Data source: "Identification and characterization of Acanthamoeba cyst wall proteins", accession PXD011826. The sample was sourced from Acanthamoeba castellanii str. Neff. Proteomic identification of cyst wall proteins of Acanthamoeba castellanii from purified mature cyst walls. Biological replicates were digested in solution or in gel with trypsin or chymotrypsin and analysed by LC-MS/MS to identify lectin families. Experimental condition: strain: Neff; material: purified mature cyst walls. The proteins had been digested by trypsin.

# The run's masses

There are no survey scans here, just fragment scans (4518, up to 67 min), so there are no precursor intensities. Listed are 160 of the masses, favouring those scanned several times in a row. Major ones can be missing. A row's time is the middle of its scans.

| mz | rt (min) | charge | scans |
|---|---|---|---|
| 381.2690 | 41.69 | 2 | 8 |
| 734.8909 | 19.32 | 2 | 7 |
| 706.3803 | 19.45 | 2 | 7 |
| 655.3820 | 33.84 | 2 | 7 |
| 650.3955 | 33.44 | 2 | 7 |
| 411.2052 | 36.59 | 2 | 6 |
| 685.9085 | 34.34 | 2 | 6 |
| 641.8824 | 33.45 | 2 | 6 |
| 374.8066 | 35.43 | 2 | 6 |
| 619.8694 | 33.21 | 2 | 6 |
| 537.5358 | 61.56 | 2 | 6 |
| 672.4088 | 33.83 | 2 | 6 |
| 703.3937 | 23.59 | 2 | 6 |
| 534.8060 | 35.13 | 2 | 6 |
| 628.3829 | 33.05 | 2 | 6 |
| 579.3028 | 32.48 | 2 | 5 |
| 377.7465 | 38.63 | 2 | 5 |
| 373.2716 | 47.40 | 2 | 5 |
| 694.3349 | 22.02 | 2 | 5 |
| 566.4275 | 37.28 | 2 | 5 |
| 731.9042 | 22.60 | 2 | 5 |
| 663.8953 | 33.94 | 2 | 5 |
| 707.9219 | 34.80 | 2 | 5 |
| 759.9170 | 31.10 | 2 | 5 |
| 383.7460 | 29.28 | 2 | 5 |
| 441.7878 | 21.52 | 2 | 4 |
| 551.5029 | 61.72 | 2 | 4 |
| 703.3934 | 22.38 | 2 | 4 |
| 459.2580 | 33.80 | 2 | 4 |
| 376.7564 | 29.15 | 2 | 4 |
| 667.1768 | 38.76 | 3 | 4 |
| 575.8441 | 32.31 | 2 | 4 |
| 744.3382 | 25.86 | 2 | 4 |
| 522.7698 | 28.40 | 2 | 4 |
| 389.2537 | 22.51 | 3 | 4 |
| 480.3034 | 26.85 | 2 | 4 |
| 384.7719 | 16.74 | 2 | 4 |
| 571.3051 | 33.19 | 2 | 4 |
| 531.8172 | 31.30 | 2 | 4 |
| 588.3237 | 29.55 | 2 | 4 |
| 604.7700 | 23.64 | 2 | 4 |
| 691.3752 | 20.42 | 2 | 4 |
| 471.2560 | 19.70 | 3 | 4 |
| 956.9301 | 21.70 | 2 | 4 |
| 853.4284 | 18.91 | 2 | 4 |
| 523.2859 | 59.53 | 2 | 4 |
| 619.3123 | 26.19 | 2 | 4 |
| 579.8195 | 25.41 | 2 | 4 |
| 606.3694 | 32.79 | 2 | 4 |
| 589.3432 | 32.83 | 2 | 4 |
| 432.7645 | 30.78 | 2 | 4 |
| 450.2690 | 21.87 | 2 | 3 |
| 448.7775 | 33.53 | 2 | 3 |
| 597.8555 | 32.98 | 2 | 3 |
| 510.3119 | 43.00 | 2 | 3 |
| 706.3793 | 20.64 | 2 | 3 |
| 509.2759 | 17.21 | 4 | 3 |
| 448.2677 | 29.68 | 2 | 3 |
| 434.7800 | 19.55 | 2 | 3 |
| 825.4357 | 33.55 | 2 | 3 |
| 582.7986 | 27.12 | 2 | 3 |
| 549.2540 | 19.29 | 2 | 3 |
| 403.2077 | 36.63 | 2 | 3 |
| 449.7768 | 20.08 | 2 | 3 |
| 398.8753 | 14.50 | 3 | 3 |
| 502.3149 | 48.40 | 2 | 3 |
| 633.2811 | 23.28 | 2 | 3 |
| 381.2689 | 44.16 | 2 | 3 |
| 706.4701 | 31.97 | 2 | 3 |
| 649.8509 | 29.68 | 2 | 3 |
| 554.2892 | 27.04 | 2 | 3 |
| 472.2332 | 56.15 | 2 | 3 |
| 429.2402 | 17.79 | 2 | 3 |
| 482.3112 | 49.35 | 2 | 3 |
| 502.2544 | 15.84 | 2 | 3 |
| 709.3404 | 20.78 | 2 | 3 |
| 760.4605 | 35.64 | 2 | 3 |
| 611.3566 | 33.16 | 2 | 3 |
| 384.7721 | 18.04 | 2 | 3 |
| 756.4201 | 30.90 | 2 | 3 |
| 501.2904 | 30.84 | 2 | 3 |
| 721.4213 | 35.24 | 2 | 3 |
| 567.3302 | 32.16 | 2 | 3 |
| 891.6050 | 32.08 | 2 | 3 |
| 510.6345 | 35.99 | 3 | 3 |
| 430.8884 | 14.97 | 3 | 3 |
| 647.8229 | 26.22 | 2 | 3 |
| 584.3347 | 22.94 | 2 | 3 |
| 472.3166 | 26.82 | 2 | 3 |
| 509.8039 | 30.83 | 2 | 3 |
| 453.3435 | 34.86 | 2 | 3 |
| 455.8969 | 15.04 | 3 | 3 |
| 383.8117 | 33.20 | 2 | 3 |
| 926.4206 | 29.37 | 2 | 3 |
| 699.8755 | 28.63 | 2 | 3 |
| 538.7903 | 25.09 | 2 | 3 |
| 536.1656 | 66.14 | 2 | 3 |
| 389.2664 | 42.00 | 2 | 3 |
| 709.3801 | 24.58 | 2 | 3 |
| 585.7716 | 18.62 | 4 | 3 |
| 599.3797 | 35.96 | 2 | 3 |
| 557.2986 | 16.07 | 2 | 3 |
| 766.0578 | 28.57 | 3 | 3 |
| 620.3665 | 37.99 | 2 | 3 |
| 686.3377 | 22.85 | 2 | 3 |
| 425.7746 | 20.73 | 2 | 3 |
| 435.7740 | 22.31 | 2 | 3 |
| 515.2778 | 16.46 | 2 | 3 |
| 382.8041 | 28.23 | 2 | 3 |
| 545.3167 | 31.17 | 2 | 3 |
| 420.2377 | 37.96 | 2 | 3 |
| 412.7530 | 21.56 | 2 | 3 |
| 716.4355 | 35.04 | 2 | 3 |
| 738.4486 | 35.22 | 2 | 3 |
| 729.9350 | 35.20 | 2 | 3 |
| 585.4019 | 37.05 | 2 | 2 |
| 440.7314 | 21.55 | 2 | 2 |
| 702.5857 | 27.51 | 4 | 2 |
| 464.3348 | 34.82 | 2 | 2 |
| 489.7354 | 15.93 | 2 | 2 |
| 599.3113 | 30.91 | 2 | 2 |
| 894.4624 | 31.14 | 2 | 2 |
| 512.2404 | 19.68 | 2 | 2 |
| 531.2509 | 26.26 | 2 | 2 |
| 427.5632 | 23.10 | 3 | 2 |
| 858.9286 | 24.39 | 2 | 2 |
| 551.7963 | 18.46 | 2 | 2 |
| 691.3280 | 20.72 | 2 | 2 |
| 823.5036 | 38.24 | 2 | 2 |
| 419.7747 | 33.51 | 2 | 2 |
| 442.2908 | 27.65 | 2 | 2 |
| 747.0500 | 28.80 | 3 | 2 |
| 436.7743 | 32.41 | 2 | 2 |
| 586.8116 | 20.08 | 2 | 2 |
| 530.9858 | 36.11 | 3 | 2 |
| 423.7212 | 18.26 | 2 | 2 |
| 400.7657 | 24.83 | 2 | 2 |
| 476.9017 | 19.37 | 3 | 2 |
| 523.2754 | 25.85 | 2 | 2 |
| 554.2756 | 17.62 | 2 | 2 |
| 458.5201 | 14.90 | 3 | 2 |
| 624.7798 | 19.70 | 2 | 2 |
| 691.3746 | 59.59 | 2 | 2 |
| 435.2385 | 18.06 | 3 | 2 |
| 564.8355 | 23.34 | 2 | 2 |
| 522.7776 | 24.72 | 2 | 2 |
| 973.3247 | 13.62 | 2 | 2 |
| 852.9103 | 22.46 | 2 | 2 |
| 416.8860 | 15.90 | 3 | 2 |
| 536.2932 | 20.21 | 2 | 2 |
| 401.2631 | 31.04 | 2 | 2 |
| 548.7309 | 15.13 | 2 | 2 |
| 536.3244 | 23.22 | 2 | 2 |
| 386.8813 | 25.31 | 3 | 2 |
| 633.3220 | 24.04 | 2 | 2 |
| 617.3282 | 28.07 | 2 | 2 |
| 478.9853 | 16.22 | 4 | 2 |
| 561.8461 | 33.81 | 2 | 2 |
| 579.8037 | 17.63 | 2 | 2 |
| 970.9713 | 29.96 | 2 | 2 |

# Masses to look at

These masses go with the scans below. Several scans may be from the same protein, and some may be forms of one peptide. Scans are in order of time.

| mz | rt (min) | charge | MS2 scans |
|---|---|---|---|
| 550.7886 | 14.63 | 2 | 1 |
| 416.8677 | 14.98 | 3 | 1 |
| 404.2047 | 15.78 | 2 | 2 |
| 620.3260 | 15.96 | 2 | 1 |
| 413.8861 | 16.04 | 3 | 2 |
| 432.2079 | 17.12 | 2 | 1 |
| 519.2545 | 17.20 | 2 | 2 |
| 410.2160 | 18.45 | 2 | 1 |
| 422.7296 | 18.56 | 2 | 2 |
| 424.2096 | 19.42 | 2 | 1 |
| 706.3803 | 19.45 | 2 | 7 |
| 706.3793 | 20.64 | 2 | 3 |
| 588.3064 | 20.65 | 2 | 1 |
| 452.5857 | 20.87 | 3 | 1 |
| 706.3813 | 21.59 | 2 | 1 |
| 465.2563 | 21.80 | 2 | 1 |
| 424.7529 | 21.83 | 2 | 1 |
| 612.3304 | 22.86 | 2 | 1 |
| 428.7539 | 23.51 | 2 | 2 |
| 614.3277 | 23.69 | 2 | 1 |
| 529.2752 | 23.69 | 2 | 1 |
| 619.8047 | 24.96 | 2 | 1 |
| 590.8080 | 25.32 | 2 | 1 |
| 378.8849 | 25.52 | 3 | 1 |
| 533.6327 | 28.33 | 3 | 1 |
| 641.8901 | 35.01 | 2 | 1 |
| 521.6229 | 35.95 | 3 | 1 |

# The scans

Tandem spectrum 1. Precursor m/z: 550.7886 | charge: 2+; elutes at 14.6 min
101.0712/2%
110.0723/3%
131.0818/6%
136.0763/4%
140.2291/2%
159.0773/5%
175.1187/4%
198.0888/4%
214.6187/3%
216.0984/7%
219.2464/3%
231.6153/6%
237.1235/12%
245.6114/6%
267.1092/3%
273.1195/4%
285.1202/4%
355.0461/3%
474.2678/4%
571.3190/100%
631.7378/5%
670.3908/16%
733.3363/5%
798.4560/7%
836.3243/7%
Peak annotations:
y1 +R 175.12
y4 +PTT 474.27
y5 +P 571.32
y6 +V 670.39
y7 +Q 798.46
b2 +SA 159.08
b3 +G 216.10
b3-H2O 198.09
b4-H2O 285.12
a2 131.08
internal GSQ 273.12
imm. Q 101.07
Likeliest peptide: SAGSQVPPTTR, 99%
From: Carbohydrate binding domain cbm49 protein (ACA1_245650, L8GK98)

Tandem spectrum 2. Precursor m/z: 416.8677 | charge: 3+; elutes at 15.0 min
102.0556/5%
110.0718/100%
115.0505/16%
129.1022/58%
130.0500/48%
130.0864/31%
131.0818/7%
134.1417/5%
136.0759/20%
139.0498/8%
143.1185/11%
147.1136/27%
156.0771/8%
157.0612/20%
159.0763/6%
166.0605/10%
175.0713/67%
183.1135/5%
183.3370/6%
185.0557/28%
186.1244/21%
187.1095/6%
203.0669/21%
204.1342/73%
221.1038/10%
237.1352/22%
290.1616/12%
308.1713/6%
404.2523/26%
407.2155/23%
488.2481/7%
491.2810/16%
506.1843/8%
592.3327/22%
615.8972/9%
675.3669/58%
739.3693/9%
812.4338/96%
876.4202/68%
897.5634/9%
Peak annotations:
y1 +K 147.11
y2 +G 204.13
y4 +SL 404.25
y5 +S 491.28
y6 +T 592.33
y7 +M[Oxidation] 739.37
y8 +H 876.42
y9^2 +V 488.25
b2 +DS 203.07
y1-H2O 129.10
y1-NH3 130.09
y2-H2O 186.12
y2-NH3 187.11
y7-CH4SO 675.37
y8-CH4SO 812.43
b2-H2O 185.06
a2 175.07
internal SA-CO 131.08
internal SA 159.08
internal VH 237.14
internal AVH 308.17
imm. H 110.07
Likeliest peptide: DSAVHM[Oxidation]TSSLGK, 99%
From: Uncharacterized protein (ACA1_142840, L8HBI7)

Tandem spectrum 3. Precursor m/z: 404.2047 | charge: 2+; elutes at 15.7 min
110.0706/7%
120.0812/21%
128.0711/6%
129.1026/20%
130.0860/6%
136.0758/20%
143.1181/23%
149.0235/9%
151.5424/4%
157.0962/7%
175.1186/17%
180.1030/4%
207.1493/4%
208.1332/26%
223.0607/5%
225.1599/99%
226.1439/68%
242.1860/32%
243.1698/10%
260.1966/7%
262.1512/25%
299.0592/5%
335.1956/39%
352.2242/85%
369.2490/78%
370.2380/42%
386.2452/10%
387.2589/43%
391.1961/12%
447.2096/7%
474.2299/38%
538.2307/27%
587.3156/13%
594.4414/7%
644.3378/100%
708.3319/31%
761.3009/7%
Peak annotations:
y1 +R 175.12
y2 +S 262.15
y3 +E 391.20
y4 +M[Oxidation] 538.23
y6 +GL 708.33
b2 +VG 157.10
y4-CH4SO 474.23
y5-CH4SO 587.32
y6-CH4SO 644.34
a2 129.10
a3 242.19
Likeliest peptide: VGLM[Oxidation]ESR, 99%
From: 40S ribosomal protein S4 (ACA1_097000, L8GJ32)

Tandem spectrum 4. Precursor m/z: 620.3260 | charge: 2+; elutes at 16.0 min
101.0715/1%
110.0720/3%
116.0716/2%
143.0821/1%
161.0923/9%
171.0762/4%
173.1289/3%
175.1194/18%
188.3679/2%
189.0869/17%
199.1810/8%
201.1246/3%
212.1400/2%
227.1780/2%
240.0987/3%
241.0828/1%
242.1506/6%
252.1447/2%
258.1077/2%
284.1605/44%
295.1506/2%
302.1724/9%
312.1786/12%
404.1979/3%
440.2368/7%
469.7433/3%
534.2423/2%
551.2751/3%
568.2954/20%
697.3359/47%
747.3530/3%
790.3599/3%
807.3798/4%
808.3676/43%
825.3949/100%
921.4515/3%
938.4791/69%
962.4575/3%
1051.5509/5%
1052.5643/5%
Peak annotations:
y1 +R 175.12
y2 +H 312.18
y3 +Q 440.24
y4 +Q 568.30
y5 +E 697.34
y6 +Q 825.39
y7 +I 938.48
y7^2 469.74
b2 +TS 189.09
b3 +I 302.17
y2-NH3 295.15
y6-H2O 807.38
y6-NH3 808.37
y6-H2O^2 404.20
y7-NH3 921.45
b2-H2O 171.08
b3-H2O 284.16
a2 161.09
internal SI-CO 173.13
internal SI 201.12
internal QE-H2O 240.10
internal IQ 242.15
internal QE 258.11
imm. Q 101.07
imm. H 110.07
Likeliest peptide: TSIIQEQQHR, 99%
From: 40S ribosomal protein S4 (ACA1_097000, L8GJ32)

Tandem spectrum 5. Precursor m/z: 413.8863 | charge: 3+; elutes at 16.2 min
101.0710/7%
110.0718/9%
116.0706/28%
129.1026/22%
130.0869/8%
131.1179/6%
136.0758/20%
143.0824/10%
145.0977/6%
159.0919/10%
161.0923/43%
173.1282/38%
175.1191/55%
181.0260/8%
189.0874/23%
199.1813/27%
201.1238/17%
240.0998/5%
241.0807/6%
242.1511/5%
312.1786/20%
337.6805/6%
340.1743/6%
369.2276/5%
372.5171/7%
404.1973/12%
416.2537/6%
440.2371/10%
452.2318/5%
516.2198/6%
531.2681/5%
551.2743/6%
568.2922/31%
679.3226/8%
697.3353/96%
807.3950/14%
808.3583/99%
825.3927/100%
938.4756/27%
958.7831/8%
The same neutral mass as scan 4, in a different charge state and at about the same time. Recurring here: that scan's b2, y1, y2, y3, y4, y5, y6 and y7.
Peak annotations:
y1 +R 175.12
y2 +H 312.18
y3 +Q 440.24
y4 +Q 568.29
y5 +E 697.34
y6 +Q 825.39
y7 +I 938.48
b2 +TS 189.09
y4-NH3 551.27
y5-H2O 679.32
y6-H2O 807.40
y6-NH3 808.36
y6-H2O^2 404.20
a2 161.09
internal SI-CO 173.13
internal SI 201.12
internal IQ 242.15
imm. Q 101.07
imm. H 110.07
Likeliest peptide: TSIIQEQQHR, 99%
From: 40S ribosomal protein S4 (ACA1_097000, L8GJ32)

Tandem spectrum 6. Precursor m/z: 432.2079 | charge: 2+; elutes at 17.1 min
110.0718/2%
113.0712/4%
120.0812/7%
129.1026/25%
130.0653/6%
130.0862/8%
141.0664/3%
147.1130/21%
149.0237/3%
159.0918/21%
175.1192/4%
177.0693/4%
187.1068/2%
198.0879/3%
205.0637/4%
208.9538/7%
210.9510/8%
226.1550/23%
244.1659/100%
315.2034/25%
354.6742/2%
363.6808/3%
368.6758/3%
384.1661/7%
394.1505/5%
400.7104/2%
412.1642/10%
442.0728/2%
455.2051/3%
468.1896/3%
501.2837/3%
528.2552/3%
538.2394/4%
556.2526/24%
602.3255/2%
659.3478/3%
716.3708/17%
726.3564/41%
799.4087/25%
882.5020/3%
Peak annotations:
y1 +K 147.11
y2 +P 244.17
y3 +A 315.20
y4 +W 501.28
y5 +T 602.33
y6 +G 659.35
y7 +G 716.37
b2 +M[Oxidation]G 205.06
y1-H2O 129.10
y1-NH3 130.09
y2-H2O 226.16
b2-CH4SO 141.07
b3-CH4SO 198.09
b6-CH4SO 556.25
a2 177.07
imm. W 159.09
Likeliest peptide: M[Oxidation]GGTWAPK, 99%
From: 40S ribosomal protein S4 (ACA1_097000, L8GJ32)

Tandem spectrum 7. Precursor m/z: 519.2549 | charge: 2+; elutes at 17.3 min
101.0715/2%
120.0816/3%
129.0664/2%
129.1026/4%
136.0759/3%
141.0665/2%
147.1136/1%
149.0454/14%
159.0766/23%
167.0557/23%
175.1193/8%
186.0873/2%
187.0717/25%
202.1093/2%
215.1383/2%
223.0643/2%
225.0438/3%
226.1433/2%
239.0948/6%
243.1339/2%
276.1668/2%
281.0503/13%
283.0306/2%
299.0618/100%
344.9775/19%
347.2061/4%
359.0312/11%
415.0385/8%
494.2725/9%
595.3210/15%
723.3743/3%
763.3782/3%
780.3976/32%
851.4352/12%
Peak annotations:
y1 +R 175.12
y2 +T 276.17
y3 +A 347.21
y4 +F 494.27
y5 +T 595.32
y6 +Q 723.37
y7 +G 780.40
y8 +A 851.44
b2 +DA 187.07
y7-NH3 763.38
a2 159.08
imm. Q 101.07
imm. F 120.08
Likeliest peptide: DAAGQTFATR, 99%
From: 40S ribosomal protein S4 (ACA1_097000, L8GJ32)

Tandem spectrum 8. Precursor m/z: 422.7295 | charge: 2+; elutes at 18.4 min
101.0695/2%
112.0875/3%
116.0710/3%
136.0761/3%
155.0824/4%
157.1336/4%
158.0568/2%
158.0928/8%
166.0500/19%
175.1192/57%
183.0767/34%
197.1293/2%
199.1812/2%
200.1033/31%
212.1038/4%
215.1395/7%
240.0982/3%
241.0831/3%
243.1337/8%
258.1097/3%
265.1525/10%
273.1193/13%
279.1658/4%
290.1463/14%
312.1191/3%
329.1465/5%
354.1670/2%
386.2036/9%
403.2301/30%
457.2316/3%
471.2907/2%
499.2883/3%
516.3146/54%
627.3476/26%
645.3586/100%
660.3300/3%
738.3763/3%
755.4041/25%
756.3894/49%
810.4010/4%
Peak annotations:
y1 +R 175.12
y2 +D 290.15
y3 +L 403.23
y4 +L 516.31
y5 +E 645.36
b2 +AQ 200.10
b3 +E 329.15
y1-NH3 158.09
y2-NH3 273.12
y3-NH3 386.20
y4-NH3 499.29
y5-H2O 627.35
y6-H2O 755.40
y6-NH3 756.39
b2-NH3 183.08
b3-NH3 312.12
internal EL-CO 215.14
internal QE-H2O 240.10
internal EL 243.13
internal QE 258.11
imm. Q 101.07
imm. R-NH3 112.09
Likeliest peptide: AQELLDR, 99%
From: Uncharacterized protein (ACA1_142840, L8HBI7)

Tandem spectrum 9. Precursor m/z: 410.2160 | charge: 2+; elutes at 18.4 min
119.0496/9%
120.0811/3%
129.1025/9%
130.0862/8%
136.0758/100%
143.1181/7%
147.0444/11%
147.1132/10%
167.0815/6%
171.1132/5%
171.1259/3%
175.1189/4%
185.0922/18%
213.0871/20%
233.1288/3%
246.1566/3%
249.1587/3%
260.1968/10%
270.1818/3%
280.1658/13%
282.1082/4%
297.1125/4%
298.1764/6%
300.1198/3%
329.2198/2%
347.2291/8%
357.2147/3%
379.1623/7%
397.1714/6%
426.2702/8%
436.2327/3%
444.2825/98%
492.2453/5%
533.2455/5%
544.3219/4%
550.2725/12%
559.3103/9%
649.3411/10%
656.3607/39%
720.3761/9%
Peak annotations:
y1 +K 147.11
y2 +I 260.20
y3 +S 347.23
y4 +P 444.28
y5 +D 559.31
y6 +P 656.36
y1-H2O 129.10
y1-NH3 130.09
y3-H2O 329.22
y4-H2O 426.27
a2 233.13
internal PS-H2O 167.08
internal PS 185.09
internal PD 213.09
internal PSI-H2O 280.17
internal DPS-H2O 282.11
internal PSI 298.18
internal DPS 300.12
internal PDPS 397.17
imm. Y 136.08
Likeliest peptide: YPDPSIK, 99%
From: 40S ribosomal protein S4 (ACA1_097000, L8GJ32)

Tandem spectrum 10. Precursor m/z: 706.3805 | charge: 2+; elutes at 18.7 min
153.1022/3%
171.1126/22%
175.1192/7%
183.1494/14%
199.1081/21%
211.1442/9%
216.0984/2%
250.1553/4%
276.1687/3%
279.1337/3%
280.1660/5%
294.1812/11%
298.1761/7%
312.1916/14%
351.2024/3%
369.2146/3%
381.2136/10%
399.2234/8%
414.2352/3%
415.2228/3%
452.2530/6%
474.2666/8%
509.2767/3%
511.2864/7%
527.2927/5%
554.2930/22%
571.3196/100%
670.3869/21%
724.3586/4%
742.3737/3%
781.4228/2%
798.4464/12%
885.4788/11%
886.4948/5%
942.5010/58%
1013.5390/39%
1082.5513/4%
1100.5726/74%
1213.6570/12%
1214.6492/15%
Against scan 1, this peptide measures about 311.18 Da heavier. Recurring here: scan 1's y1, y4, y5, y6 and y7.
Peak annotations:
y1 +R 175.12
y2 +T 276.17
y4 +PT 474.27
y5 +P 571.32
y6 +V 670.39
y7 +Q 798.45
y8 +S 885.48
y9 +G 942.50
y10 +A 1013.54
y11 +S 1100.57
y12 +L 1213.66
b2 +TP 199.11
b3 +L 312.19
b4 +S 399.22
b8 742.37
y5-NH3 554.29
y7-NH3 781.42
y11-H2O 1082.55
b3-H2O 294.18
b4-H2O 381.21
b5-H2O 452.25
b6-H2O 509.28
b8-H2O 724.36
a2 171.11
internal PL-CO 183.15
internal PL 211.14
internal SQ 216.10
internal PLS-H2O 280.17
internal PLS 298.18
internal PLSA 369.21
Likeliest peptide: TPLSAGSQVPPTTR, 99%
From: Carbohydrate binding domain cbm49 protein (ACA1_245650, L8GK98)

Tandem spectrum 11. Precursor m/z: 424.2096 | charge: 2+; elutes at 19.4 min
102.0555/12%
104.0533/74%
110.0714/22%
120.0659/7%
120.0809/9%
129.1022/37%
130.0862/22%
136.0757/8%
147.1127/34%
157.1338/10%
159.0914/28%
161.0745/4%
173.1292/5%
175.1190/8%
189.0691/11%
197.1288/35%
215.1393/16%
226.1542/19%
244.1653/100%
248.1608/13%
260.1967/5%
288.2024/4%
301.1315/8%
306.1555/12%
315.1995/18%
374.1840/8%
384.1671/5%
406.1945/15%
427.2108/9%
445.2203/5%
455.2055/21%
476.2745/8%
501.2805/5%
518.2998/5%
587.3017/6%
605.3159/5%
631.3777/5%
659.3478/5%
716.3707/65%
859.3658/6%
Compared with scan 6, this peptide measures about 16.00 Da lighter. The peaks in common include that scan's y1, y2, y3, y4, y6 and y7. Moved by the same mass: that scan's b2 to 189.07.
Peak annotations:
y1 +K 147.11
y2 +P 244.17
y3 +A 315.20
y4 +W 501.28
y6 +GT 659.35
y7 +G 716.37
b2 +MG 189.07
y1-H2O 129.10
y1-NH3 130.09
y2-H2O 226.15
a2 161.07
imm. M 104.05
imm. W 159.09
Likeliest peptide: MGGTWAPK, 99%
From: 40S ribosomal protein S4 (ACA1_097000, L8GJ32)

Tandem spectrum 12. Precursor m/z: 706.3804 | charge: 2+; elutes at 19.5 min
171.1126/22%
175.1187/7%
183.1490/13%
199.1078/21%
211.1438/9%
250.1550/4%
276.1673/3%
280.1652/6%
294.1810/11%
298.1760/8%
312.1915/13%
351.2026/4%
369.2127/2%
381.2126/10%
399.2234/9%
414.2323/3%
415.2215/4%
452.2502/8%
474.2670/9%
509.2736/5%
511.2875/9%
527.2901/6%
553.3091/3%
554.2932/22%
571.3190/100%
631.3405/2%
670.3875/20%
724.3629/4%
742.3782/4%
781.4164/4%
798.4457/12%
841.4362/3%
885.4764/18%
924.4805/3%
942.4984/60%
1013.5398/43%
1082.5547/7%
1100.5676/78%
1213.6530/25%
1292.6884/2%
Same precursor as scan 10. Shared peaks include that scan's y5, y6, y7, y8, y9, y10, y11 and y12.
Peak annotations:
y1 +R 175.12
y2 +T 276.17
y4 +PT 474.27
y5 +P 571.32
y6 +V 670.39
y7 +Q 798.45
y8 +S 885.48
y9 +G 942.50
y10 +A 1013.54
y11 +S 1100.57
y12 +L 1213.65
b2 +TP 199.11
b3 +L 312.19
b4 +S 399.22
b8 742.38
b9 +V 841.44
y5-H2O 553.31
y5-NH3 554.29
y7-NH3 781.42
y9-H2O 924.48
y11-H2O 1082.55
y13-H2O 1292.69
b3-H2O 294.18
b4-H2O 381.21
b5-H2O 452.25
b6-H2O 509.27
b8-H2O 724.36
a2 171.11
internal PL-CO 183.15
internal PL 211.14
internal PLS-H2O 280.17
internal PLS 298.18
internal PLSA 369.21
Likeliest peptide: TPLSAGSQVPPTTR, 99%
From: Carbohydrate binding domain cbm49 protein (ACA1_245650, L8GK98)

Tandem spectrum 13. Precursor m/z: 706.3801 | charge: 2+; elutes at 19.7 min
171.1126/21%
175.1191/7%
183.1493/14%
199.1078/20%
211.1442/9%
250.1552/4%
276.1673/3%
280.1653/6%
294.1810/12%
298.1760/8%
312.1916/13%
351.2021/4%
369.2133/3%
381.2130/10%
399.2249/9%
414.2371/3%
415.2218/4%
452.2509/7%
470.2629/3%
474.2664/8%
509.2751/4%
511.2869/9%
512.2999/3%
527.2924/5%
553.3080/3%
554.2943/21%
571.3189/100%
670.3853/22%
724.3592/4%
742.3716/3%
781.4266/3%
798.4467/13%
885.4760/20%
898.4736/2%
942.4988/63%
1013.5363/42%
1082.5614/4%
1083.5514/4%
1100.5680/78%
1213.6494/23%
Same precursor as scan 12 and at about the same time. Recurring here: that scan's y5, y6, y7, y8, y9, y10, y11 and y12.
Peak annotations:
y1 +R 175.12
y2 +T 276.17
y4 +PT 474.27
y5 +P 571.32
y6 +V 670.39
y7 +Q 798.45
y8 +S 885.48
y9 +G 942.50
y10 +A 1013.54
y11 +S 1100.57
y12 +L 1213.65
b2 +TP 199.11
b3 +L 312.19
b4 +S 399.22
b5 +A 470.26
b8 +GSQ 742.37
y5-H2O 553.31
y5-NH3 554.29
y7-NH3 781.43
y11-H2O 1082.56
y11-NH3 1083.55
b3-H2O 294.18
b4-H2O 381.21
b5-H2O 452.25
b6-H2O 509.28
b8-H2O 724.36
a2 171.11
internal PL-CO 183.15
internal PL 211.14
internal PLS-H2O 280.17
internal PLS 298.18
internal PLSA 369.21
Likeliest peptide: TPLSAGSQVPPTTR, 99%
From: Carbohydrate binding domain cbm49 protein (ACA1_245650, L8GK98)

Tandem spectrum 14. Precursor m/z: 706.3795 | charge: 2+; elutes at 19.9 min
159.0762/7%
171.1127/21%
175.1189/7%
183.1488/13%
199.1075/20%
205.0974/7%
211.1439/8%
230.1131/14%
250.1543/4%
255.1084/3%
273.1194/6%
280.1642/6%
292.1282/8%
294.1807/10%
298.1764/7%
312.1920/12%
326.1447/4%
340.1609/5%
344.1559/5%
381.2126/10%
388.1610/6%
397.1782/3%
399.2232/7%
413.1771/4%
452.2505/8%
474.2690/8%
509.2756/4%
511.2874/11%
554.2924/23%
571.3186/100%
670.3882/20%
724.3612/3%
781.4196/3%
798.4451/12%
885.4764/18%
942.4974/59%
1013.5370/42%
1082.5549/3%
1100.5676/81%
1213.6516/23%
Same precursor as scan 13 and at about the same time. Recurring here: that scan's y5, y6, y7, y8, y9, y10, y11 and y12.
Peak annotations:
y1 +R 175.12
y4 +PTT 474.27
y5 +P 571.32
y6 +V 670.39
y7 +Q 798.45
y8 +S 885.48
y9 +G 942.50
y10 +A 1013.54
y11 +S 1100.57
y12 +L 1213.65
b2 +TP 199.11
b3 +L 312.19
b4 +S 399.22
y5-NH3 554.29
y7-NH3 781.42
y11-H2O 1082.55
b3-H2O 294.18
b4-H2O 381.21
b5-H2O 452.25
b6-H2O 509.28
b8-H2O 724.36
a2 171.11
internal SA 159.08
internal PL-CO 183.15
internal PL 211.14
internal GSQ-H2O 255.11
internal GSQ 273.12
internal PLS-H2O 280.16
internal PLS 298.18
internal AGSQ 344.16
Likeliest peptide: TPLSAGSQVPPTTR, 99%
From: Carbohydrate binding domain cbm49 protein (ACA1_245650, L8GK98)

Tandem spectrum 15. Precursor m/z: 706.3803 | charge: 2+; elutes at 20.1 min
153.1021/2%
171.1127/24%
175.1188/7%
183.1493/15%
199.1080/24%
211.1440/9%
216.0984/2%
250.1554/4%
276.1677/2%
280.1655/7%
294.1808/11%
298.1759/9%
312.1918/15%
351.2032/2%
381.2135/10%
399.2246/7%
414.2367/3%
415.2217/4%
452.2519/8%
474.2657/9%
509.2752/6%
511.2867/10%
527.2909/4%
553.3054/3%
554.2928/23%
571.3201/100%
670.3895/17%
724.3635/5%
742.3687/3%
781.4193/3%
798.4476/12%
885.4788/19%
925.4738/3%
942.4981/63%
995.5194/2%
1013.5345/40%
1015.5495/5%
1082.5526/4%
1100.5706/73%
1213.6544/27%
Same precursor as scan 12. The peaks in common include scan 12's y5, y6, y7, y8, y9, y10, y11 and y12.
Peak annotations:
y1 +R 175.12
y2 +T 276.17
y4 +PT 474.27
y5 +P 571.32
y6 +V 670.39
y7 +Q 798.45
y8 +S 885.48
y9 +G 942.50
y10 +A 1013.53
y11 +S 1100.57
y12 +L 1213.65
b2 +TP 199.11
b3 +L 312.19
b4 +S 399.22
b8 742.37
y5-H2O 553.31
y5-NH3 554.29
y7-NH3 781.42
y9-NH3 925.47
y10-H2O 995.52
y11-H2O 1082.55
b3-H2O 294.18
b4-H2O 381.21
b5-H2O 452.25
b6-H2O 509.28
b8-H2O 724.36
a2 171.11
internal PL-CO 183.15
internal PL 211.14
internal SQ 216.10
internal PLS-H2O 280.17
internal PLS 298.18
Likeliest peptide: TPLSAGSQVPPTTR, 99%
From: Carbohydrate binding domain cbm49 protein (ACA1_245650, L8GK98)

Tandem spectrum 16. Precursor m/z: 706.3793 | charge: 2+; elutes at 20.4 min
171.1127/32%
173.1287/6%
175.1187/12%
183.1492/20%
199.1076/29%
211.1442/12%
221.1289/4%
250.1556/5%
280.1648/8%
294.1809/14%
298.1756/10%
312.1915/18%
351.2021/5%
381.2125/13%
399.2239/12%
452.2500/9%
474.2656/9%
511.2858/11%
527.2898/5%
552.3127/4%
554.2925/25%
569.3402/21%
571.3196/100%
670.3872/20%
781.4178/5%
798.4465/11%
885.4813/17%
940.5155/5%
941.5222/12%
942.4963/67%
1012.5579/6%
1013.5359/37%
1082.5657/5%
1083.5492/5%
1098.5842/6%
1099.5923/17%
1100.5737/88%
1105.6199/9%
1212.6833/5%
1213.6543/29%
The same precursor as scan 14 and at about the same time. The peaks in common include that scan's y5, y6, y7, y8, y9, y10, y11 and y12.
Peak annotations:
y1 +R 175.12
y4 +PTT 474.27
y5 +P 571.32
y6 +V 670.39
y7 +Q 798.45
y8 +S 885.48
y9 +G 942.50
y10 +A 1013.54
y11 +S 1100.57
y12 +L 1213.65
b2 +TP 199.11
b3 +L 312.19
b4 +S 399.22
y5-NH3 554.29
y7-NH3 781.42
y11-H2O 1082.57
y11-NH3 1083.55
b3-H2O 294.18
b4-H2O 381.21
b5-H2O 452.25
a2 171.11
internal PL-CO 183.15
internal PL 211.14
internal PLS-H2O 280.16
internal PLS 298.18
Likeliest peptide: TPLSAGSQVPPTTR, 99%
From: Carbohydrate binding domain cbm49 protein (ACA1_245650, L8GK98)

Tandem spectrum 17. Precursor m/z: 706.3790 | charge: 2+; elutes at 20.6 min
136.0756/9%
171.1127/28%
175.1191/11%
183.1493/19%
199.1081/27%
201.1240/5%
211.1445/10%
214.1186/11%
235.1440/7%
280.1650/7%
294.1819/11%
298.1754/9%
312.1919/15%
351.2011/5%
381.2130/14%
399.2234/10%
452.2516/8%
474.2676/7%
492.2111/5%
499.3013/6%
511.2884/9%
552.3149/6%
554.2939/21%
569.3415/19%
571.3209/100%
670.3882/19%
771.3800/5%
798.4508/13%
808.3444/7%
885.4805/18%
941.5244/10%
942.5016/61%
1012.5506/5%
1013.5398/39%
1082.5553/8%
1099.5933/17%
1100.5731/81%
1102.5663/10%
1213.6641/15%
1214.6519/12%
The same precursor as scan 16 and at about the same time. Recurring here: that scan's y5, y6, y7, y8, y9, y10, y11 and y12.
Peak annotations:
y1 +R 175.12
y4 +PTT 474.27
y5 +P 571.32
y6 +V 670.39
y7 +Q 798.45
y8 +S 885.48
y9 +G 942.50
y10 +A 1013.54
y11 +S 1100.57
y12 +L 1213.66
b2 +TP 199.11
b3 +L 312.19
b4 +S 399.22
y5-NH3 554.29
y11-H2O 1082.56
b3-H2O 294.18
b4-H2O 381.21
b5-H2O 452.25
a2 171.11
internal PL-CO 183.15
internal LS 201.12
internal PL 211.14
internal PLS-H2O 280.17
internal PLS 298.18
Likeliest peptide: TPLSAGSQVPPTTR, 99%
From: Carbohydrate binding domain cbm49 protein (ACA1_245650, L8GK98)

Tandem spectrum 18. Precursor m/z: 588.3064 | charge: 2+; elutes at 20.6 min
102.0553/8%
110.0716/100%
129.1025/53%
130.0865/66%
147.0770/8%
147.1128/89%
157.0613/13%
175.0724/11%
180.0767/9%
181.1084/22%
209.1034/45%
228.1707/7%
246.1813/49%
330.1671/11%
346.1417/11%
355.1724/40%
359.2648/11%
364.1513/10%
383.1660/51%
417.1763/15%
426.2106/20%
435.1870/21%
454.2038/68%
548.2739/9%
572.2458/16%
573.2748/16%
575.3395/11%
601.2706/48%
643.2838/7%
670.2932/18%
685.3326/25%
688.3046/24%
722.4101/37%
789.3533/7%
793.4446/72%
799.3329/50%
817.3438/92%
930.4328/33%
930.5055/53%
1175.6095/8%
Peak annotations:
y1 +K 147.11
y2 +V 246.18
y3 +I 359.26
y5 +SE 575.34
y6 +F 722.41
y7 +A 793.44
y8 +H 930.51
b2 +SS 175.07
b4 +AH 383.17
b5 +A 454.20
b6 +F 601.27
b7 +S 688.30
b8 +E 817.34
b9 +I 930.43
y1-H2O 129.10
y1-NH3 130.09
y2-H2O 228.17
b2-H2O 157.06
b7-H2O 670.29
b8-H2O 799.33
a2 147.08
a4 355.17
a5 426.21
a6 573.27
a8 789.35
p 1175.61
internal AH-CO 181.11
internal AH 209.10
internal SEI 330.17
internal FSE-H2O 346.14
internal FSE 364.15
internal AFSE 435.19
imm. E 102.06
imm. H 110.07
Likeliest peptide: SSAHAFSEIVK, 99%
From: ADP/ATP translocase (ACA1_128450, L8GUU6)

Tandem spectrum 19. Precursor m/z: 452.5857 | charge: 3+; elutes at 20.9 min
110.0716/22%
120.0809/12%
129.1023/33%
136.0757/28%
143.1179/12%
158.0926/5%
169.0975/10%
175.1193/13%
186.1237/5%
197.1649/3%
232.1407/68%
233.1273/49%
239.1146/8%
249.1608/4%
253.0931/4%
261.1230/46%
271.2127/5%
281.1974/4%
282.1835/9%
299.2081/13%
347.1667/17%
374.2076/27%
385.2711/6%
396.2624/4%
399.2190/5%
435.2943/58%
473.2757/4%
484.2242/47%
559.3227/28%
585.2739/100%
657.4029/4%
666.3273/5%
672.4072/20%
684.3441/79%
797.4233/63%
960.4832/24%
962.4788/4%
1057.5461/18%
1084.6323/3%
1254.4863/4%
Peak annotations:
y1 +R 175.12
y2 +G 232.14
y3 +D 347.17
y4 +H 484.22
y5 +T 585.27
y6 +V 684.34
y7 +L 797.42
y7^2 399.22
y8 +Y 960.48
y9 +P 1057.55
b2 +KG 186.12
b3 +I 299.21
b4 +P 396.26
b5 +Y 559.32
b6 +L 672.41
y1-NH3 158.09
y6-H2O 666.33
b2-NH3 169.10
b3-H2O 281.20
b3-NH3 282.18
a3 271.21
internal PY-CO 233.13
internal TH 239.11
internal HD 253.09
internal PY 261.12
internal IPY 374.21
internal PYLV 473.28
imm. H 110.07
imm. Y 136.08
Likeliest peptide: KGIPYLVTHDGR, 99%
From: 40S ribosomal protein S4 (ACA1_097000, L8GJ32)

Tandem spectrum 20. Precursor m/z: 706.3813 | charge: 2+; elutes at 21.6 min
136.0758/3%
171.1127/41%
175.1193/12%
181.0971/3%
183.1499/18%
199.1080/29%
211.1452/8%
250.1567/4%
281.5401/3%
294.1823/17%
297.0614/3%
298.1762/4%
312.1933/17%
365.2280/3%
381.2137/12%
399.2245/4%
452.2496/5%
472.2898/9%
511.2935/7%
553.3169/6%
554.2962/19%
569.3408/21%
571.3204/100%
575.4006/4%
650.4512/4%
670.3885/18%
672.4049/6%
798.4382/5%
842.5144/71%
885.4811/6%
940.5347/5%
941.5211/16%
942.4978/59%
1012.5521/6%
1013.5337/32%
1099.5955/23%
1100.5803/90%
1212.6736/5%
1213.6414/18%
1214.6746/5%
The same precursor as scan 10, but 3 min later. Shared peaks include that scan's y5, y6, y7, y8, y9, y10, y11 and y12.
Peak annotations:
y1 +R 175.12
y5 571.32
y6 +V 670.39
y7 +Q 798.44
y8 +S 885.48
y9 +G 942.50
y10 +A 1013.53
y11 +S 1100.58
y12 +L 1213.64
b2 +TP 199.11
b3 +L 312.19
b4 +S 399.22
y5-H2O 553.32
y5-NH3 554.30
b2-H2O 181.10
b3-H2O 294.18
b4-H2O 381.21
b5-H2O 452.25
a2 171.11
internal PL-CO 183.15
internal PL 211.15
internal PLS 298.18
Likeliest peptide: TPLSAGSQVPPTTR, 99%
From: Carbohydrate binding domain cbm49 protein (ACA1_245650, L8GK98)

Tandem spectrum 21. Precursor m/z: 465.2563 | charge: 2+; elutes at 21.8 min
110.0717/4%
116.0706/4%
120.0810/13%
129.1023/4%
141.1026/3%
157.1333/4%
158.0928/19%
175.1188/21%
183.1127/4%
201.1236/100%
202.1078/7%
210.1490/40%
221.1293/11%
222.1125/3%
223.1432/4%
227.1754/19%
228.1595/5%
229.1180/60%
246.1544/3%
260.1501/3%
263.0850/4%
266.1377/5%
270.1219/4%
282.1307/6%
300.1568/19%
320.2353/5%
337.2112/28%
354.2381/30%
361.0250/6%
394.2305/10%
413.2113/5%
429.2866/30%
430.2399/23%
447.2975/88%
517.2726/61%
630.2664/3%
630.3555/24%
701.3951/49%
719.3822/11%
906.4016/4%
Peak annotations:
y1 +R 175.12
y4 +PTG 430.24
y5 +S 517.27
y6 +L 630.36
y7 +A 701.40
b2 +DL 229.12
b3 +A 300.16
y1-NH3 158.09
y4-NH3 413.21
a2 201.12
Likeliest peptide: DLALSPTGR, 99%
From: GAR domain-containing protein (ACA1_158000, L8HCF8)

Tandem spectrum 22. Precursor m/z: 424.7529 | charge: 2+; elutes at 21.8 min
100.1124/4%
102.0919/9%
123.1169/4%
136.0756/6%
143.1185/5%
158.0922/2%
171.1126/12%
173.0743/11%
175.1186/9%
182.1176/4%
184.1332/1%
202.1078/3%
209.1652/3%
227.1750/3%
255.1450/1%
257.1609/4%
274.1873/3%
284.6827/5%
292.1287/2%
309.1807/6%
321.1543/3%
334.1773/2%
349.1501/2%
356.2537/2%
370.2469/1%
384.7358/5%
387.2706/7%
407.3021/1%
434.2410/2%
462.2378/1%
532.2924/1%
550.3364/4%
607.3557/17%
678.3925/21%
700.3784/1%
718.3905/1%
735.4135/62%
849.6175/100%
Peak annotations:
y1 +R 175.12
y2 +V 274.19
y3 +I 387.27
y4 +Y 550.34
y5 +G 607.36
y6 +A 678.39
y7 +G 735.41
b2 +LG 171.11
b5 +AGY 462.24
y1-NH3 158.09
y2-NH3 257.16
y3-NH3 370.25
y7-NH3 718.39
a2 143.12
a5 434.24
internal AGY 292.13
internal GYI 334.18
internal GAGY 349.15
imm. Y 136.08
Likeliest peptide: LGAGYIVR, 99%
From: Carbohydrate binding domain cbm49 protein (ACA1_245650, L8GK98)

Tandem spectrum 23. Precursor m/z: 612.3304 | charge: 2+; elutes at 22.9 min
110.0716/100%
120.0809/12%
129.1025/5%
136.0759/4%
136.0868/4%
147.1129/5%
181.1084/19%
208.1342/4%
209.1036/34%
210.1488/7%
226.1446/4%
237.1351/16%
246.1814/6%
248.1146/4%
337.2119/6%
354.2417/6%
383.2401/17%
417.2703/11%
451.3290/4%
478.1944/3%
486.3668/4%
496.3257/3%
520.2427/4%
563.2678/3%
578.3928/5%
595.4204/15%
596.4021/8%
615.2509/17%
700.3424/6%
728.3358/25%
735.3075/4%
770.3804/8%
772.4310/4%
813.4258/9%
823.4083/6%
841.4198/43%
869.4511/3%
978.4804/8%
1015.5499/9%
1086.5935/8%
Peak annotations:
y1 +K 147.11
y2 +V 246.18
y3 +H 383.24
y4 +I 496.33
y9 1015.55
y10 +A 1086.59
b2 +HA 209.10
b6 615.25
b7 +I 728.34
b8 +I 841.42
b9 +H 978.48
y1-H2O 129.10
b3-H2O 248.11
b8-H2O 823.41
a2 181.11
a7 700.34
a8 813.43
internal HV 237.14
imm. H 110.07
imm. F 120.08
Likeliest peptide: HAGSFDIIHVK, 99%
From: 40S ribosomal protein S4 (ACA1_097000, L8GJ32)

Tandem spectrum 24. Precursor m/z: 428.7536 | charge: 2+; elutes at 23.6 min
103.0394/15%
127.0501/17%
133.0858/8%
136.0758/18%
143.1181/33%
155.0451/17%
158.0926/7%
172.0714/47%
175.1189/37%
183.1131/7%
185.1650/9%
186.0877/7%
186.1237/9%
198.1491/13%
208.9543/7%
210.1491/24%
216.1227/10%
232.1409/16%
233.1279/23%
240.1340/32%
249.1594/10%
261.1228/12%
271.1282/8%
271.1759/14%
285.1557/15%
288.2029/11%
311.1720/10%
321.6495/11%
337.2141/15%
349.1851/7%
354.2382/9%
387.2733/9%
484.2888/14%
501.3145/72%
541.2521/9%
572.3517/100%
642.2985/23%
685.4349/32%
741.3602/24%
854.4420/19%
Peak annotations:
y1 +R 175.12
y2 +L 288.20
y3 +V 387.27
y4 +N 501.31
y5 +A 572.35
y6 +L 685.43
b2 +GN 172.07
b3 +L 285.16
y1-NH3 158.09
y2-NH3 271.18
y4-NH3 484.29
b2-NH3 155.05
internal AN 186.09
Likeliest peptide: GNLANVLR, 99%
From: ADP/ATP translocase (ACA1_128450, L8GUU6)

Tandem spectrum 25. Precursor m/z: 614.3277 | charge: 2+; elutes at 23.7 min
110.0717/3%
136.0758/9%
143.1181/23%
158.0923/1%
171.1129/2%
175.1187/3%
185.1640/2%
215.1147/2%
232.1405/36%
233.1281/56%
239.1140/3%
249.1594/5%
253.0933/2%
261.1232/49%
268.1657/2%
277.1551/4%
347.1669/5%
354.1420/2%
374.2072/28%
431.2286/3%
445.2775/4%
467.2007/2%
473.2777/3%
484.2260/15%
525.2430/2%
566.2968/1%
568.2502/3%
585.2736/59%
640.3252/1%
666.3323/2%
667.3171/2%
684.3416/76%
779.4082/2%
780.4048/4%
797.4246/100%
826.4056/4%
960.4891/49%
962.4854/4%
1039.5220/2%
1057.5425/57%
Compared with scan 19, this peptide measures about 128.09 Da lighter. Recurring here: scan 19's y2, y3, y4, y5, y6, y7, y8 and y9. Moved by the same mass: that scan's b3 to 171.11 (b2 here), b4 to 268.17 (b3 here), b5 to 431.23 (b4 here).
Peak annotations:
y1 +R 175.12
y2 +G 232.14
y3 +D 347.17
y4 +H 484.23
y5 +T 585.27
y6 +V 684.34
y7 +L 797.42
y8 +Y 960.49
y9 +P 1057.54
b2 +GI 171.11
b3 +P 268.17
b4 +Y 431.23
y1-NH3 158.09
y2-NH3 215.11
y4-NH3 467.20
y5-NH3 568.25
y6-H2O 666.33
y6-NH3 667.32
y7-H2O 779.41
y7-NH3 780.40
y9-H2O 1039.52
a2 143.12
internal PY-CO 233.13
internal TH 239.11
internal YL-CO 249.16
internal HD 253.09
internal PY 261.12
internal YL 277.16
internal THD 354.14
internal IPY 374.21
internal PYLV 473.28
imm. H 110.07
imm. Y 136.08
Likeliest peptide: GIPYLVTHDGR, 99%
From: 40S ribosomal protein S4 (ACA1_097000, L8GJ32)

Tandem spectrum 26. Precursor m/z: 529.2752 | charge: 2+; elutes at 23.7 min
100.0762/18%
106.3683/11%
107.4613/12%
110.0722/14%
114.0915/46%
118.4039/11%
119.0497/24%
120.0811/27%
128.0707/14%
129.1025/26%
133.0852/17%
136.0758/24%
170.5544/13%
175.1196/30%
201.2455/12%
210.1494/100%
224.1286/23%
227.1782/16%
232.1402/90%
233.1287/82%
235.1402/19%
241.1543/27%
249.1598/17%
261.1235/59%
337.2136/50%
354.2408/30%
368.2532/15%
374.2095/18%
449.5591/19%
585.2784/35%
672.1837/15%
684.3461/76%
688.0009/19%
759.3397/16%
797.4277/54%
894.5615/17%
Against scan 25, the neutral mass is about 170.11 Da lighter. The peaks in common include scan 25's y1, y2, y5, y6 and y7. Shifted by that mass: scan 25's b4 to 261.12 (b2 here).
Peak annotations:
y1 +R 175.12
y2 +G 232.14
y5 +THD 585.28
y6 +V 684.35
y7 +L 797.43
b2 +PY 261.12
b3 +L 374.21
a2 233.13
imm. H 110.07
imm. Y 136.08
Likeliest peptide: PYLVTHDGR, 99%
From: 40S ribosomal protein S4 (ACA1_097000, L8GJ32)

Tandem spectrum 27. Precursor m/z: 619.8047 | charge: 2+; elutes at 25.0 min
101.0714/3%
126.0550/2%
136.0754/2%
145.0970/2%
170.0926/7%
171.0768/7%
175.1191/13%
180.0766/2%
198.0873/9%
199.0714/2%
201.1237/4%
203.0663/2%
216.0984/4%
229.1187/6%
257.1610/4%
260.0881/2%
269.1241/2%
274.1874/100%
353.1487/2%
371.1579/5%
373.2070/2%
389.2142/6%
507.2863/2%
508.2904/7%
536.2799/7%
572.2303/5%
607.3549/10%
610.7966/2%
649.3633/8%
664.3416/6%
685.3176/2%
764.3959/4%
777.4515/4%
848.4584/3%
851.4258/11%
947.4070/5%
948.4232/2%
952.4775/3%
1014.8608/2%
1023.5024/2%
Peak annotations:
y1 +R 175.12
y2 +V 274.19
y3 +N[Deamidated] 389.21
y4 +F 536.28
y5 +L 649.36
y6 +D 764.40
y7 +S 851.43
y8 +T 952.48
y9 +A 1023.50
b2 +QS 216.10
y2-NH3 257.16
b2-H2O 198.09
b2-NH3 199.07
b3-H2O 269.12
b4-NH3 371.16
b6-H2O 572.23
b7-H2O 685.32
b9-H2O 947.41
a1 101.07
p-H2O^2 610.80
internal DL-CO 201.12
internal SD 203.07
internal DL 229.12
Likeliest peptide: QSATSDLFN[Deamidated]VR, 99%
From: Carbohydrate binding domain cbm49 protein (ACA1_245650, L8GK98)

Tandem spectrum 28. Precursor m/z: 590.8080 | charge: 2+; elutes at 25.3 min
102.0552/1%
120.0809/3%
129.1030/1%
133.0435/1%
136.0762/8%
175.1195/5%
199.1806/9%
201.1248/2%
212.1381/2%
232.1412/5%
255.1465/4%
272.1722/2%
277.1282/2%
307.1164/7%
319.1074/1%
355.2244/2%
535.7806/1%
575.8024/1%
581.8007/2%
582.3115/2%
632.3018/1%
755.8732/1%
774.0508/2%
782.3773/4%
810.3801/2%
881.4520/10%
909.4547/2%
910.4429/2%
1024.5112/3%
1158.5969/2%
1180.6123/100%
Peak annotations: none made
Likeliest peptide: no peptide assigned

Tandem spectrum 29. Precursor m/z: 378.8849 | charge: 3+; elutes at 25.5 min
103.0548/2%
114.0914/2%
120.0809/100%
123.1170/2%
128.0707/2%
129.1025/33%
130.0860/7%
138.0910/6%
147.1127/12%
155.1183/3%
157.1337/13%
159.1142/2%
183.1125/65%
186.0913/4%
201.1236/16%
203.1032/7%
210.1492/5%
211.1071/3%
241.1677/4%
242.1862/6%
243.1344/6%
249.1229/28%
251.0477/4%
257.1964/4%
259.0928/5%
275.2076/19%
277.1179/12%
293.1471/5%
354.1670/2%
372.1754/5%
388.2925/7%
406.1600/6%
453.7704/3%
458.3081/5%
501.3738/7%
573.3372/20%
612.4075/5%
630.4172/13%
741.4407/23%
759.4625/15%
Peak annotations:
y1 +K 147.11
y2 +K 275.21
y3 +I 388.29
y4 +L 501.37
y5 +E 630.42
y6 +E 759.46
y7^2 +F 453.77
y1-H2O 129.10
y1-NH3 130.09
y2-H2O 257.20
y5-H2O 612.41
y6-H2O 741.44
b2-H2O 211.11
a2 201.12
internal IK 242.19
internal EL 243.13
internal FE-CO 249.12
internal EE 259.09
internal FE 277.12
internal EEL-H2O 354.17
internal EEL 372.18
internal FEE 406.16
imm. F 120.08
Likeliest peptide: EVFEELIKK, 99%
From: Dolichol-phosphate mannosyltransferase subunit 1 (ACA1_075180, L8HFK2)

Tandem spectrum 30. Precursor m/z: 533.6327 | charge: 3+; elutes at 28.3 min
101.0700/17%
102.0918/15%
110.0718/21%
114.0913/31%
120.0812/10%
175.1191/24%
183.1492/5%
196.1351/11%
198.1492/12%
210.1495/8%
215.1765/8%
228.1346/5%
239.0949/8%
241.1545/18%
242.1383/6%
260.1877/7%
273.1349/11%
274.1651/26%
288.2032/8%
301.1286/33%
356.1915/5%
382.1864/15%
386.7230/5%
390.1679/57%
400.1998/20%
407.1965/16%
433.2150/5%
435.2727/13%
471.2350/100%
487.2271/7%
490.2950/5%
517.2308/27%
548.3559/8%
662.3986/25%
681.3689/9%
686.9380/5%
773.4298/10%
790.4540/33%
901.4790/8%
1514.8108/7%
Peak annotations:
y1 +R 175.12
y2 +I 288.20
y3 +F 435.27
y4 +I 548.36
y5 +N 662.40
y6 +Q 790.45
b2 +HY 301.13
b3 +V 400.20
b4 +A 471.24
b6 +PL 681.37
y6-NH3 773.43
b3-H2O 382.19
a2 273.13
internal NI 228.13
internal QNI 356.19
imm. Q 101.07
imm. H 110.07
imm. F 120.08
Likeliest peptide: HYVAPLQQNIFIR, 99%
From: Eukaryotic translation initiation factor 3 subunit A (ACA1_218600, L8GSV9)

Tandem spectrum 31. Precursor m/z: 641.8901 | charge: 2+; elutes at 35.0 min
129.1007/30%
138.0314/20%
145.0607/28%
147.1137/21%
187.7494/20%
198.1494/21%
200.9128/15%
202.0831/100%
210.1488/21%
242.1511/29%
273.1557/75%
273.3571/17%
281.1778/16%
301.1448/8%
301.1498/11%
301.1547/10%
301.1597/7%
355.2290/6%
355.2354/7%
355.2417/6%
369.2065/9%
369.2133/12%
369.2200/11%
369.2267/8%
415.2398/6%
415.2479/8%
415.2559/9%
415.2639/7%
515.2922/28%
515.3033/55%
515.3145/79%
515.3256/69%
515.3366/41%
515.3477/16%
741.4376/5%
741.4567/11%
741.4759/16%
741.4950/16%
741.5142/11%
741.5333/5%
Peak annotations:
y1 +K 147.11
y5 515.31
y7 +LL 741.50
b2 +SG 145.06
b3 +G 202.08
b4 +V 301.15
a4 273.16
internal LQL 355.24
internal LPSA 369.21
Likeliest peptide: SGGVLQLLPSALK, 70%
From: GAR domain-containing protein (ACA1_158000, L8HCF8), if the peptide is right

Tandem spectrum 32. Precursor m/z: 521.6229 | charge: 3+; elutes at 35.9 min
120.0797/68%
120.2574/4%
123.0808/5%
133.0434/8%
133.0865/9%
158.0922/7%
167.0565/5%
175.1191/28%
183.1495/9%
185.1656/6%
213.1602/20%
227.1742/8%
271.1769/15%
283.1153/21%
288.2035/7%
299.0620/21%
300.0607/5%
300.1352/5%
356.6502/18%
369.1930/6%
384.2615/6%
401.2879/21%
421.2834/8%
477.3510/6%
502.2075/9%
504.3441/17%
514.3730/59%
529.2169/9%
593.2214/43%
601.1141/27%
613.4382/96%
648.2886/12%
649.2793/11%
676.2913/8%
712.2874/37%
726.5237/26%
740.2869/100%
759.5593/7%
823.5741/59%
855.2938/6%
Peak annotations:
y1 +R 175.12
y2 +L 288.20
y3 +L 401.29
y4 +I 514.37
y5 +V 613.44
y6 +L 726.52
y7 +P 823.57
b4 593.22
b5 +F 740.29
y1-NH3 158.09
y2-NH3 271.18
y3-NH3 384.26
b4-CH4SO 529.22
b5-CH4SO 676.29
a5 712.29
internal LV-CO 185.17
internal LV 213.16
internal IL 227.17
imm. F 120.08
imm. C(cam) 133.04
Likeliest peptide: M[Oxidation]REC[Carbamidomethyl]FPLVILLR, 99%
From: 40S ribosomal protein S4 (ACA1_097000, L8GJ32)

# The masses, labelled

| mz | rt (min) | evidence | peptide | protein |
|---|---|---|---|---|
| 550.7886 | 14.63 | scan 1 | SAGSQVPPTTR | Carbohydrate binding domain cbm49 protein (L8GK98) |
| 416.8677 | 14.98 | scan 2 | DSAVHM[Oxidation]TSSLGK | Uncharacterized protein (L8HBI7) |
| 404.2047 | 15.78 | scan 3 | VGLM[Oxidation]ESR | 40S ribosomal protein S4 (L8GJ32) |
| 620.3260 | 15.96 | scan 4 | TSIIQEQQHR | 40S ribosomal protein S4 (L8GJ32) |
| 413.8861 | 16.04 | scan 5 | TSIIQEQQHR | 40S ribosomal protein S4 (L8GJ32) |
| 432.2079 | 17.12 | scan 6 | M[Oxidation]GGTWAPK | 40S ribosomal protein S4 (L8GJ32) |
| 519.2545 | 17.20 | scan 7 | DAAGQTFATR | 40S ribosomal protein S4 (L8GJ32) |
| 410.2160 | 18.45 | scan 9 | YPDPSIK | 40S ribosomal protein S4 (L8GJ32) |
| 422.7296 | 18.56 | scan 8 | AQELLDR | Uncharacterized protein (L8HBI7) |
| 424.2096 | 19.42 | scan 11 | MGGTWAPK | 40S ribosomal protein S4 (L8GJ32) |
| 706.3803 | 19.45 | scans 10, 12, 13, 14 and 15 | TPLSAGSQVPPTTR | Carbohydrate binding domain cbm49 protein (L8GK98) |
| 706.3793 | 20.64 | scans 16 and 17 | TPLSAGSQVPPTTR | Carbohydrate binding domain cbm49 protein (L8GK98) |
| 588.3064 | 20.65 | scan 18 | SSAHAFSEIVK | ADP/ATP translocase (L8GUU6) |
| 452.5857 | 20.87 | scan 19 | KGIPYLVTHDGR | 40S ribosomal protein S4 (L8GJ32) |
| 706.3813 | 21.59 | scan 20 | TPLSAGSQVPPTTR | Carbohydrate binding domain cbm49 protein (L8GK98) |
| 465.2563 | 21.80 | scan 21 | DLALSPTGR | GAR domain-containing protein (L8HCF8) |
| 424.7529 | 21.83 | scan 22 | LGAGYIVR | Carbohydrate binding domain cbm49 protein (L8GK98) |
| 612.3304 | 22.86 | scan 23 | HAGSFDIIHVK | 40S ribosomal protein S4 (L8GJ32) |
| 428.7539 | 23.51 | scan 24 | GNLANVLR | ADP/ATP translocase (L8GUU6) |
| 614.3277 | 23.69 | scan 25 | GIPYLVTHDGR | 40S ribosomal protein S4 (L8GJ32) |
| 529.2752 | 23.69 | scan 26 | PYLVTHDGR | 40S ribosomal protein S4 (L8GJ32) |
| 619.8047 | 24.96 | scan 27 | QSATSDLFN[Deamidated]VR | Carbohydrate binding domain cbm49 protein (L8GK98) |
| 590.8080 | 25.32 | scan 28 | unknown | - |
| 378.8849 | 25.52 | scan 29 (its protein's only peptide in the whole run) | EVFEELIKK | Dolichol-phosphate mannosyltransferase subunit 1 (L8HFK2) (rests on one peptide) |
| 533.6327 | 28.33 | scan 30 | HYVAPLQQNIFIR | Eukaryotic translation initiation factor 3 subunit A (L8GSV9) |
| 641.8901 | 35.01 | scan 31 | SGGVLQLLPSALK (uncertain) | GAR domain-containing protein (L8HCF8), if the peptide is right |
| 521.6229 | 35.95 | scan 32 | M[Oxidation]REC[Carbamidomethyl]FPLVILLR | 40S ribosomal protein S4 (L8GJ32) |

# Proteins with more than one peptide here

- Scans 1, 10, 12, 13, 14, 15, 16, 17, 20, 22 and 27: 4 peptides of Carbohydrate binding domain cbm49 protein (ACA1_245650, L8GK98). These scans cover residues 235-245 and 257-278 of its 431 residues.
- Scans 2 and 8: 2 peptides of Uncharacterized protein (ACA1_142840, L8HBI7). These scans cover residues 243-254 and 367-373 of its 452 residues.
- Scans 3, 4, 5, 6, 7, 9, 11, 19, 23, 25, 26 and 32: 10 peptides of 40S ribosomal protein S4 (ACA1_097000, L8GJ32). These scans cover residues 1-8, 16-27, 112-123, 127-133, 170-176, 179-199 and 224-233 of its 242 residues.
- Scans 18 and 24: 2 peptides of ADP/ATP translocase (ACA1_128450, L8GUU6). These scans cover residues 79-86 and 258-268 of its 313 residues.